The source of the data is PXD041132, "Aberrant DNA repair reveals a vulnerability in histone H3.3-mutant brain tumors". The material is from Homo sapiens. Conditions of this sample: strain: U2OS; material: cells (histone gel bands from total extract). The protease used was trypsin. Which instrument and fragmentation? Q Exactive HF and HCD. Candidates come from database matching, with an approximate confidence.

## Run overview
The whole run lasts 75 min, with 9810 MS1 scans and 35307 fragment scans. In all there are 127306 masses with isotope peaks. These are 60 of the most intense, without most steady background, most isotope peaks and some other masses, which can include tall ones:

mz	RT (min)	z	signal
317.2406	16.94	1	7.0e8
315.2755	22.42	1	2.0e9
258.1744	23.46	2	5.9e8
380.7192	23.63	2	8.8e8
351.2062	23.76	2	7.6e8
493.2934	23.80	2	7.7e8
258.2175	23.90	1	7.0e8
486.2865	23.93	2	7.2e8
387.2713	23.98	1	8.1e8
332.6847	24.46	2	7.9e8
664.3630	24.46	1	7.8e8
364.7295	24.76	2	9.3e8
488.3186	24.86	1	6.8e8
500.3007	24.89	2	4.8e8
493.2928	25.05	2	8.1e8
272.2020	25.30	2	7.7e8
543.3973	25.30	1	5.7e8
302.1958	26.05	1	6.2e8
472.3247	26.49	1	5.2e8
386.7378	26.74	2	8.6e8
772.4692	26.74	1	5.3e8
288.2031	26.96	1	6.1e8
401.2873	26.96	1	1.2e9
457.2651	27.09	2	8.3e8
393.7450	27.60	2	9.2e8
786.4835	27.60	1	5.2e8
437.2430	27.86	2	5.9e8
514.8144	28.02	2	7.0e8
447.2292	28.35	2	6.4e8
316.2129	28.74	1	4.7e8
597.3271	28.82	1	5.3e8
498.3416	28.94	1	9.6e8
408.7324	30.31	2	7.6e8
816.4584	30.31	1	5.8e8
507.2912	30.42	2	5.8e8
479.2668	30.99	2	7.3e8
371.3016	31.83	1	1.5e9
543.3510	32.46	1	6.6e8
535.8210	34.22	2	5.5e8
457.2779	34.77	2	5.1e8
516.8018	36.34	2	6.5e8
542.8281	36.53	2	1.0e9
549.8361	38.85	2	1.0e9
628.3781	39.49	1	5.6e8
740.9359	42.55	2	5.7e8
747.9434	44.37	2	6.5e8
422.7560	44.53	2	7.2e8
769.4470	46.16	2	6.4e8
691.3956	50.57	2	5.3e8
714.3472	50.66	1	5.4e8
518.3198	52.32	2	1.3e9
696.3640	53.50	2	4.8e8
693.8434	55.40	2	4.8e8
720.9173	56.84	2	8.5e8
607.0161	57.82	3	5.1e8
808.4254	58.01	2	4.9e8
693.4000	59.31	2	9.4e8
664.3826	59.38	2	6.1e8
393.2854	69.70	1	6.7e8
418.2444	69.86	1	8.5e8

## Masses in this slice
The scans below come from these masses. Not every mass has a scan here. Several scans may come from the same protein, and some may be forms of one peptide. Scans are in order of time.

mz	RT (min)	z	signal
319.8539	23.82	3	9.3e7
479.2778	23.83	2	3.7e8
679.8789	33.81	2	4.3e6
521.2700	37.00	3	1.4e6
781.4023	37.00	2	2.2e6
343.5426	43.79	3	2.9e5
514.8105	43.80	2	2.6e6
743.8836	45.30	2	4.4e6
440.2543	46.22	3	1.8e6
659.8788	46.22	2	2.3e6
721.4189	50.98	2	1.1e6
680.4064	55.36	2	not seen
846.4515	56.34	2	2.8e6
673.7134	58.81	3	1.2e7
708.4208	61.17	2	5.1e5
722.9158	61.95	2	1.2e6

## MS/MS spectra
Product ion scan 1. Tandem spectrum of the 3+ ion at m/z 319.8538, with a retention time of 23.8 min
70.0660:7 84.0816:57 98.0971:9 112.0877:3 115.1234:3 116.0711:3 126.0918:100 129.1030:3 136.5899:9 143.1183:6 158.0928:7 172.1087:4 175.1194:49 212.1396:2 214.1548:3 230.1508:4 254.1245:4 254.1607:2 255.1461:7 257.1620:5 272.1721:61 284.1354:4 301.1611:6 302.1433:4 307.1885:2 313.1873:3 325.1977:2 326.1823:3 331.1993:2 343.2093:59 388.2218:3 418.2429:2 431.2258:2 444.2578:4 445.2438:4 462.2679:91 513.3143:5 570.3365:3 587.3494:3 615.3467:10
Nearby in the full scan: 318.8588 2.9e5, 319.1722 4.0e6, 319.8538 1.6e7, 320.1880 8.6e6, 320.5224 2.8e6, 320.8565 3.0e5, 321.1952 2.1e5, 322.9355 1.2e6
Putative peptide: NISAKTAPR
Confidence: good, 95%
Peak labels:
| m/z | ion |
|---|---|
| 175.12 | y(1) +R |
| 272.17 | y(2) +P |
| 136.59 | y(2)++ |
| 343.21 | y(3) +A |
| 172.11 | y(3)++ |
| 444.26 | y(4) +T |
| 615.35 | b(6) |
| 158.09 | y(1)-NH3 |
| 254.16 | y(2)-H2O |
| 255.15 | y(2)-NH3 |
| 325.20 | y(3)-H2O |
| 326.18 | y(3)-NH3 |
| 587.35 | a(6) |
| 388.22 | SAKT internal |
| 70.07 | P immonium |
| 84.08 | K-NH3 immonium |
| 112.09 | R-NH3 immonium |

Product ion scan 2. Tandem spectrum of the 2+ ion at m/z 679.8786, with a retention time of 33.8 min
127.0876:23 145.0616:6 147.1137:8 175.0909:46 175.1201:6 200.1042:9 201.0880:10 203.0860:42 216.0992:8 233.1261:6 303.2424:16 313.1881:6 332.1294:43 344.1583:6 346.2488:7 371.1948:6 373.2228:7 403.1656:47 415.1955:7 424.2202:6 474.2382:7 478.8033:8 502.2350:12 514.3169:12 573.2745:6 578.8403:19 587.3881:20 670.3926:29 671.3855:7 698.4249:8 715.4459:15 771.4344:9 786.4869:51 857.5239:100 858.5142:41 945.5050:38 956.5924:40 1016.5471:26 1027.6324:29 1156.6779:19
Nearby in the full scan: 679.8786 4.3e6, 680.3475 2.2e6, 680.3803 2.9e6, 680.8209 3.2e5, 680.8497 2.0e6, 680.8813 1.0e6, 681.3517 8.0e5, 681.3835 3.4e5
Putative peptide: AMEAVAAQGK(+56.03)AKK
Confidence: fair, 80%
Close rivals: AMEAVAAQGKAK(+56.03)K [speculative, 10%]
Peak labels (top candidate):
| m/z | ion |
|---|---|
| 147.11 | y(1) +K |
| 346.25 | y(3) +AK |
| 587.39 | y(5) +GK(+56.03) |
| 715.45 | y(6) +Q |
| 786.49 | y(7) +A |
| 857.52 | y(8) +A |
| 956.59 | y(9) +V |
| 478.80 | y(9)++ |
| 1027.63 | y(10) +A |
| 514.32 | y(10)++ |
| 1156.68 | y(11) +E |
| 578.84 | y(11)++ |
| 203.09 | b(2) +AM |
| 332.13 | b(3) +E |
| 403.17 | b(4) +A |
| 502.24 | b(5) +V |
| 573.27 | b(6) +A |
| 698.42 | y(6)-NH3 |
| 175.09 | a(2) |
| 474.24 | a(5) |
| 200.10 | AQ internal |
| 201.09 | EA internal |
| 313.19 | GK(+56.03)A internal |
| 371.19 | EAVA internal |

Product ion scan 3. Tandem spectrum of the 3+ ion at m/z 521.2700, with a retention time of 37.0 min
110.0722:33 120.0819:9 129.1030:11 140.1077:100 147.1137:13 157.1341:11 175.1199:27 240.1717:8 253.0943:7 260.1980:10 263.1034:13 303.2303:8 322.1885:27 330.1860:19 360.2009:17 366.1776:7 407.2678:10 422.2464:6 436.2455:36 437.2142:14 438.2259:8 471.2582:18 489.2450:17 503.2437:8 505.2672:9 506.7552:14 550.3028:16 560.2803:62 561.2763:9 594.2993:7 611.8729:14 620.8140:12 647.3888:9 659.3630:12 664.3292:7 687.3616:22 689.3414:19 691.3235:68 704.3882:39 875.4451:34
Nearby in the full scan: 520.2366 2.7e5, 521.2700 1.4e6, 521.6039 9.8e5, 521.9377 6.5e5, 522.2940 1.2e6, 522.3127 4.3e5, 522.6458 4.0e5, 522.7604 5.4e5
Putative peptide: K(+56.03)HDLHK(+56.03)MAEANR
Confidence: good, 85%
Close rivals: (+56.03)-KHDLHK(+56.03)MAEANR [speculative, 5%]
Peak labels (top candidate):
| m/z | ion |
|---|---|
| 175.12 | y(1) +R |
| 360.20 | y(3) +AN |
| 489.25 | y(4) +E |
| 560.28 | y(5) +A |
| 691.32 | y(6) +M |
| 875.45 | y(7) +K(+56.03) |
| 438.23 | y(7)++ |
| 506.76 | y(8)++ +H |
| 620.81 | y(10)++ +DL |
| 689.34 | y(11)++ +H |
| 322.19 | b(2) +K(+56.03)H |
| 437.21 | b(3) +D |
| 550.30 | b(4) +L |
| 687.36 | b(5) +H |
| 436.25 | b(6)++ +K(+56.03) |
| 157.13 | a(1) |
| 659.36 | a(5) |
| 253.09 | HD internal |
| 366.18 | HDL internal |
| 110.07 | H immonium |

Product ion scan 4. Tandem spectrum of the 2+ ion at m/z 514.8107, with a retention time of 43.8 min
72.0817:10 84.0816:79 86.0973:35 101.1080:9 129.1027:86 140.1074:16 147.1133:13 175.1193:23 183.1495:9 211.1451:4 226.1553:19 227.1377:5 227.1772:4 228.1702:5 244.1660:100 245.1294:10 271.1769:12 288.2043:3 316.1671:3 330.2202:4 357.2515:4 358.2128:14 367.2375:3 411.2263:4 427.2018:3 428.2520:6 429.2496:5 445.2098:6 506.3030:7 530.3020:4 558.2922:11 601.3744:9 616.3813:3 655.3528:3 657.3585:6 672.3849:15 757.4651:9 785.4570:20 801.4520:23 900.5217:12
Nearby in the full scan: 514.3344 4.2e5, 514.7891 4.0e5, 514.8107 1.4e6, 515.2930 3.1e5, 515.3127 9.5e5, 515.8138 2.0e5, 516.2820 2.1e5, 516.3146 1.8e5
Putative peptide: KVEAPFIPK
Confidence: firm, 99%
Peak labels:
| m/z | ion |
|---|---|
| 147.11 | y(1) +K |
| 244.17 | y(2) +P |
| 357.25 | y(3) +I |
| 601.37 | y(5) +PF |
| 801.45 | y(7) +EA |
| 900.52 | y(8) +V |
| 228.17 | b(2) +KV |
| 428.25 | b(4) +EA |
| 785.46 | b(7) +PFI |
| 129.10 | y(1)-H2O |
| 226.16 | y(2)-H2O |
| 227.14 | y(2)-NH3 |
| 211.15 | b(2)-NH3 |
| 411.23 | b(4)-NH3 |
| 655.35 | b(6)-NH3 |
| 101.11 | a(1) |
| 757.47 | a(7) |
| 506.30 | precursor-NH3++ |
| 245.13 | PF internal |
| 316.17 | APF internal |
| 358.21 | PFI internal |
| 429.25 | APFI internal |
| 445.21 | EAPF internal |
| 72.08 | V immonium |
| 84.08 | K-NH3 immonium |
| 86.10 | L/I immonium |

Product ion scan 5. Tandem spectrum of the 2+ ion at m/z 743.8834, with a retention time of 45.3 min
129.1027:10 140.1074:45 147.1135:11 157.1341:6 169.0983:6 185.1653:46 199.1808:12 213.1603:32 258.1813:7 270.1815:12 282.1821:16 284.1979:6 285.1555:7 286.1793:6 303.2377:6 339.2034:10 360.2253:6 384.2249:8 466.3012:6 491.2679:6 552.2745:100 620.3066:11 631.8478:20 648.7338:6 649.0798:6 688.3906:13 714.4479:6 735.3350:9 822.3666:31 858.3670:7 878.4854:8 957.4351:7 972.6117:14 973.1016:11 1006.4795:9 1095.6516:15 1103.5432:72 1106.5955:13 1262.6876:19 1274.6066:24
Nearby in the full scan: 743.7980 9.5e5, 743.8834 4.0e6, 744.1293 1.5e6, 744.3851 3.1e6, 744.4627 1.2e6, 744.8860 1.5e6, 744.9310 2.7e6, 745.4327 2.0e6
Putative peptide: VLGNPK(+56.03)SDEMNVK
Confidence: good, 90%
Peak labels:
| m/z | ion |
|---|---|
| 147.11 | y(1) +K |
| 360.23 | y(3) +NV |
| 491.27 | y(4) +M |
| 620.31 | y(5) +E |
| 735.34 | y(6) +D |
| 822.37 | y(7) +S |
| 1006.48 | y(8) +K(+56.03) |
| 1103.54 | y(9) +P |
| 552.27 | y(9)++ |
| 1274.61 | y(11) +GN |
| 213.16 | b(2) +VL |
| 270.18 | b(3) +G |
| 384.22 | b(4) +N |
| 129.10 | y(1)-H2O |
| 185.17 | a(2) |
| 282.18 | PK(+56.03) internal |
| 285.16 | LGN internal |

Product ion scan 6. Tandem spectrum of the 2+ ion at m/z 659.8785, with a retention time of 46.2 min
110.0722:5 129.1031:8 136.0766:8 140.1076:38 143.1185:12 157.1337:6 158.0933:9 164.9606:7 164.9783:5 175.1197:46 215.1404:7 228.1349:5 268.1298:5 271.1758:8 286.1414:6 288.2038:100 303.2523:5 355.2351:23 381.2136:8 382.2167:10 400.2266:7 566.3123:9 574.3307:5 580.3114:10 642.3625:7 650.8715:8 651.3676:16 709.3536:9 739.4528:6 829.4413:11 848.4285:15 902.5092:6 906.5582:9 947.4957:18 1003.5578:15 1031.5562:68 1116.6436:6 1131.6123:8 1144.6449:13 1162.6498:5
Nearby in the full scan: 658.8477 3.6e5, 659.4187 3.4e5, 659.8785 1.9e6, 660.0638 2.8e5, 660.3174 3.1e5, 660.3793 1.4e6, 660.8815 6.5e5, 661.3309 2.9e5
Putative peptide: GLK(+56.03)VREYELR
Confidence: good, 90%
Peak labels:
| m/z | ion |
|---|---|
| 175.12 | y(1) +R |
| 288.20 | y(2) +L |
| 580.31 | y(4) +YE |
| 709.35 | y(5) +E |
| 355.24 | b(3) +GLK(+56.03) |
| 739.45 | b(6) +VRE |
| 902.51 | b(7) +Y |
| 1031.56 | b(8) +E |
| 1144.64 | b(9) +L |
| 158.09 | y(1)-NH3 |
| 271.18 | y(2)-NH3 |
| 848.43 | y(6)-NH3 |
| 947.50 | y(7)-NH3 |
| 1131.61 | y(8)-NH3 |
| 566.31 | y(8)-NH3++ |
| 143.12 | a(2) |
| 1003.56 | a(8) |
| 1116.64 | a(9) |
| 650.87 | precursor-H2O++ |
| 651.37 | precursor-NH3++ |
| 136.08 | Y immonium |

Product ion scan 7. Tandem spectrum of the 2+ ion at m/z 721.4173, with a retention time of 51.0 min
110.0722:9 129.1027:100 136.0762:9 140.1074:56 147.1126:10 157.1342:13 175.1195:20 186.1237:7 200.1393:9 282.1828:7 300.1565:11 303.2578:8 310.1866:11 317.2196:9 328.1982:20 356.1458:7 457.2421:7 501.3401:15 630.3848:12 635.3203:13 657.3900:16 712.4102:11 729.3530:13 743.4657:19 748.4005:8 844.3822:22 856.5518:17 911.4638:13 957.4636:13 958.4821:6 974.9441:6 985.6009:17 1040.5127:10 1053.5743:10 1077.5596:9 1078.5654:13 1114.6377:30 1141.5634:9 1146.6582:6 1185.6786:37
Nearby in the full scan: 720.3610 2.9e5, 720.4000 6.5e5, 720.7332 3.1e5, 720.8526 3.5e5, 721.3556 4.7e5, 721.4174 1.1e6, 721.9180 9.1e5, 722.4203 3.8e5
Putative peptide: GAKAEEILEK(+56.03)GLK
Confidence: good, 90%
Peak labels:
| m/z | ion |
|---|---|
| 147.11 | y(1) +K |
| 317.22 | y(3) +GL |
| 501.34 | y(4) +K(+56.03) |
| 630.38 | y(5) +E |
| 743.47 | y(6) +L |
| 856.55 | y(7) +I |
| 985.60 | y(8) +E |
| 1114.64 | y(9) +E |
| 1185.68 | y(10) +A |
| 657.39 | y(11)++ +K |
| 328.20 | b(4) |
| 457.24 | b(5) +E |
| 129.10 | y(1)-H2O |
| 310.19 | b(4)-H2O |
| 712.41 | precursor-H2O++ |

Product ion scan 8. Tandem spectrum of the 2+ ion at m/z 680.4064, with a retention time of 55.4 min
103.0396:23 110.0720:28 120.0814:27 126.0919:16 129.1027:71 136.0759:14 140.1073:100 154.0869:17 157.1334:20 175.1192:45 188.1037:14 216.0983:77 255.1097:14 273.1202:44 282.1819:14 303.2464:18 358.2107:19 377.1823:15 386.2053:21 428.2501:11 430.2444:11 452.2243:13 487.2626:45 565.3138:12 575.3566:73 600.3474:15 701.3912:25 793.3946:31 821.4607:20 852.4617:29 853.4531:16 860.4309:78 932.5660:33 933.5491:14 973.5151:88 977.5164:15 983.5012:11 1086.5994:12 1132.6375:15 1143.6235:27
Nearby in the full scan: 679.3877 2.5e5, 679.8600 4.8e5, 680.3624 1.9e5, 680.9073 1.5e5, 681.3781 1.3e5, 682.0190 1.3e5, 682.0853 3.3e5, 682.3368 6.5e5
Putative peptide: KVEAPFIPK(+56.03)FK
Confidence: speculative, 35%
Close rivals: KVEAPFIPKFK(+56.03) [speculative, 5%]
Peak labels (top candidate):
| m/z | ion |
|---|---|
| 575.36 | y(4) |
| 932.57 | y(7) +PFI |
| 1132.64 | y(9) +EA |
| 428.25 | b(4) |
| 129.10 | y(1)-H2O |
| 120.08 | F immonium |

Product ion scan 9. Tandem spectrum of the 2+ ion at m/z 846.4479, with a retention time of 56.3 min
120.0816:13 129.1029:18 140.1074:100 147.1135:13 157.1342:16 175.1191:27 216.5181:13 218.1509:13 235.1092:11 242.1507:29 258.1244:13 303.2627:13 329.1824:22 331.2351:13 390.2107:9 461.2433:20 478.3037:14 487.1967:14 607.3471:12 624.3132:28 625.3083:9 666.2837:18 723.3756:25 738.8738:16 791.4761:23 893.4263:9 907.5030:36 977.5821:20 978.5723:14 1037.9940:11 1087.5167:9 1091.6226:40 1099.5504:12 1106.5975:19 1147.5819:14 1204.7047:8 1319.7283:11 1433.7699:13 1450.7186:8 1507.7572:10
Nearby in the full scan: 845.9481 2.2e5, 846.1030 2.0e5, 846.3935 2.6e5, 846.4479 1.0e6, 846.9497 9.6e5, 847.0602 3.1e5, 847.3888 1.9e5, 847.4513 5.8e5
Putative peptide: K(+56.03)GSEQESVK(+56.03)EFLAK
Confidence: good, 90%
Peak labels:
| m/z | ion |
|---|---|
| 147.11 | y(1) +K |
| 218.15 | y(2) +A |
| 331.24 | y(3) +L |
| 478.30 | y(4) +F |
| 607.35 | y(5) +E |
| 791.48 | y(6) +K(+56.03) |
| 1507.76 | y(13) |
| 242.15 | b(2) +K(+56.03)G |
| 329.18 | b(3) +S |
| 129.10 | y(1)-H2O |
| 157.13 | a(1) |
| 461.24 | K(+56.03)EF internal |
| 120.08 | F immonium |

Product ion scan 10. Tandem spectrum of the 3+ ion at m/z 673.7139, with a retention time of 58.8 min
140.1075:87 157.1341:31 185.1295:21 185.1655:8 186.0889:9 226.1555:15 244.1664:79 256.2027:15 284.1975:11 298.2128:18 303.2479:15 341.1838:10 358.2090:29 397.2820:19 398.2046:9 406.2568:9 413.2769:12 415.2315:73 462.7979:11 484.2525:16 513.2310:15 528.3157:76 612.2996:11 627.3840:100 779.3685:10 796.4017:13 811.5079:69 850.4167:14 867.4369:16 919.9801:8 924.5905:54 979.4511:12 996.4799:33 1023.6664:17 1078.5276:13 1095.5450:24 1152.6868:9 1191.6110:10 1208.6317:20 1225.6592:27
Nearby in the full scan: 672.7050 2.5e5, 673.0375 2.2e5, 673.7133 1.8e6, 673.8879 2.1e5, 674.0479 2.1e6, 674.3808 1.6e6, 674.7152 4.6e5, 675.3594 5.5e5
Putative peptide: ALGQNPTNAEVLK(+56.03)VLGNPK
Confidence: good, 90%
Peak labels:
| m/z | ion |
|---|---|
| 244.17 | y(2) +PK |
| 358.21 | y(3) +N |
| 415.23 | y(4) +G |
| 528.32 | y(5) +L |
| 627.38 | y(6) +V |
| 811.51 | y(7) +K(+56.03) |
| 406.26 | y(7)++ |
| 924.59 | y(8) +L |
| 462.80 | y(8)++ |
| 1023.67 | y(9) +V |
| 185.13 | b(2) +AL |
| 484.25 | b(5) +GQN |
| 796.40 | b(8) +PTN |
| 867.44 | b(9) +A |
| 996.48 | b(10) +E |
| 1095.55 | b(11) +V |
| 1208.63 | b(12) +L |
| 226.16 | y(2)-H2O |
| 341.18 | y(3)-NH3 |
| 398.20 | y(4)-NH3 |
| 779.37 | b(8)-NH3 |
| 850.42 | b(9)-NH3 |
| 979.45 | b(10)-NH3 |
| 1078.53 | b(11)-NH3 |
| 1191.61 | b(12)-NH3 |
| 157.13 | a(2) |
| 186.09 | GQ internal |
| 256.20 | K(+56.03)V-CO internal |
| 284.20 | K(+56.03)V internal |
| 298.21 | LK(+56.03) internal |
| 397.28 | VLK(+56.03) internal |
| 513.23 | PTNAE internal |
| 612.30 | PTNAEV internal |

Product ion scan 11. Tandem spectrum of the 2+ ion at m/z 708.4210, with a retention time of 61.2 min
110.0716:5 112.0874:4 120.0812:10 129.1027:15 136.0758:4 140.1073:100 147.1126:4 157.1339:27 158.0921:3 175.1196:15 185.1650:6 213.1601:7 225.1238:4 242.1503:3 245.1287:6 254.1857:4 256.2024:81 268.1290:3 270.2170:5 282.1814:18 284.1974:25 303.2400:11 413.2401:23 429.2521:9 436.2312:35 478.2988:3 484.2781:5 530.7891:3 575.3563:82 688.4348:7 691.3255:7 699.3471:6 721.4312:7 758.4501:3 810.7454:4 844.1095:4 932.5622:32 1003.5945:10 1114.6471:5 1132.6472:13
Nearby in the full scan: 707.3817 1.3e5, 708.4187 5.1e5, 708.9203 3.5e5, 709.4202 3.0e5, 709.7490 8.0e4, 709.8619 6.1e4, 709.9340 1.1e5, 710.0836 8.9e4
Putative peptide: K(+56.03)VEAPFIPK(+56.03)FK
Confidence: good, 90%
Peak labels:
| m/z | ion |
|---|---|
| 147.11 | y(1) +K |
| 478.30 | y(3) +K(+56.03)F |
| 575.36 | y(4) +P |
| 688.43 | y(5) +I |
| 932.56 | y(7) +PF |
| 1003.59 | y(8) +A |
| 1132.65 | y(9) +E |
| 284.20 | b(2) +K(+56.03)V |
| 413.24 | b(3) +E |
| 484.28 | b(4) +A |
| 129.10 | y(1)-H2O |
| 1114.65 | y(9)-H2O |
| 157.13 | a(1) |
| 256.20 | a(2) |
| 245.13 | PF internal |
| 254.19 | PK(+56.03)-CO internal |
| 282.18 | PK(+56.03) internal |
| 429.25 | PK(+56.03)F internal |
| 120.08 | F immonium |

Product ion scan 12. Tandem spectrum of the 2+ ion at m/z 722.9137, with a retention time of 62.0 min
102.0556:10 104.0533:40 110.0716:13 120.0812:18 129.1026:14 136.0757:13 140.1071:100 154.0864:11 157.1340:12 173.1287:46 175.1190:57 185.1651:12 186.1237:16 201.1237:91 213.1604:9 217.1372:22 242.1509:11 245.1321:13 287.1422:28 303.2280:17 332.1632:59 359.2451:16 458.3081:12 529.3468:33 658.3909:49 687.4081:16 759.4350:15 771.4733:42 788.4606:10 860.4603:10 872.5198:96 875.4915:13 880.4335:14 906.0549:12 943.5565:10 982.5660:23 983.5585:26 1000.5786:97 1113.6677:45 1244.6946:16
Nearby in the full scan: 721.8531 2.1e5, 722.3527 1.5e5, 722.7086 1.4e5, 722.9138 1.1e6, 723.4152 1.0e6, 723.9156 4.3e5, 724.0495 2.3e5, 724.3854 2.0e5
Putative peptide: SLMIQTLEAVK(+56.03)R
Confidence: good, 90%
Peak labels:
| m/z | ion |
|---|---|
| 175.12 | y(1) +R |
| 359.25 | y(2) +K(+56.03) |
| 458.31 | y(3) +V |
| 529.35 | y(4) +A |
| 658.39 | y(5) +E |
| 771.47 | y(6) +L |
| 872.52 | y(7) +T |
| 1000.58 | y(8) +Q |
| 1113.67 | y(9) +I |
| 1244.69 | y(10) +M |
| 201.12 | b(2) +SL |
| 332.16 | b(3) +M |
| 982.57 | y(8)-H2O |
| 983.56 | y(8)-NH3 |
| 173.13 | a(2) |
| 217.14 | LM-CO internal |
| 242.15 | IQ internal |
| 245.13 | LM internal |
| 102.06 | E immonium |
| 104.05 | M immonium |

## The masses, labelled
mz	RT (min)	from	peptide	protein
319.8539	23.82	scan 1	NISAKTAPR	CMTM1 (or a close relative)
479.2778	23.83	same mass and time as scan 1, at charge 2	NISAKTAPR	CMTM1 (or a close relative)
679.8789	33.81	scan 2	AMEAVAAQGK(+56.03)AKK (site uncertain)	PGAM1
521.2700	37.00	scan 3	K(+56.03)HDLHK(+56.03)MAEANR (site uncertain)	MRPS7
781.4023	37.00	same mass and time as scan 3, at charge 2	K(+56.03)HDLHK(+56.03)MAEANR (site uncertain)	MRPS7
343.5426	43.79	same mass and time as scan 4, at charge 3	KVEAPFIPK	PRKACA (or a close relative)
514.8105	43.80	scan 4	KVEAPFIPK	PRKACA (or a close relative)
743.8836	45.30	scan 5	VLGNPK(+56.03)SDEMNVK	MYL6
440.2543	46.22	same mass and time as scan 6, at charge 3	GLK(+56.03)VREYELR	RPL11
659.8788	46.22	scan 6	GLK(+56.03)VREYELR	RPL11
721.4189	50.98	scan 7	GAKAEEILEK(+56.03)GLK	RPL11
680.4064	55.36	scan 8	KVEAPFIPK(+56.03)FK (only a guess)	PRKACA, if the peptide is right
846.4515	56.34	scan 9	K(+56.03)GSEQESVK(+56.03)EFLAK	PRKACA
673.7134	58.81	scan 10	ALGQNPTNAEVLK(+56.03)VLGNPK	MYL6 (or a close relative)
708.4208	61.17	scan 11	K(+56.03)VEAPFIPK(+56.03)FK	PRKACA
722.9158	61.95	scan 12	SLMIQTLEAVK(+56.03)R	MRPS7

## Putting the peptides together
- Scans 3 and 12: 2 peptides of Small ribosomal subunit protein uS7m (MRPS7, Q9Y2R9). These scans cover residues 109-120 and 223-234 of its 242 residues.
- Scans 4, 9 and 11: 3 peptides of cAMP-dependent protein kinase catalytic subunit alpha (PRKACA, P17612). These scans cover residues 9-22 and 310-320 of its 351 residues. 1 of the peptides could also come from a close relative. Scan 8 may belong here too.
- Scans 5 and 10: 2 peptides of Myosin light polypeptide 6 (MYL6, P60660). These scans cover residues 38-63 of its 151 residues. 1 of the peptides could also come from a close relative.
- Scans 6 and 7: 2 peptides of Large ribosomal subunit protein uL5 (RPL11, P62913). These scans cover residues 76-95 of its 178 residues.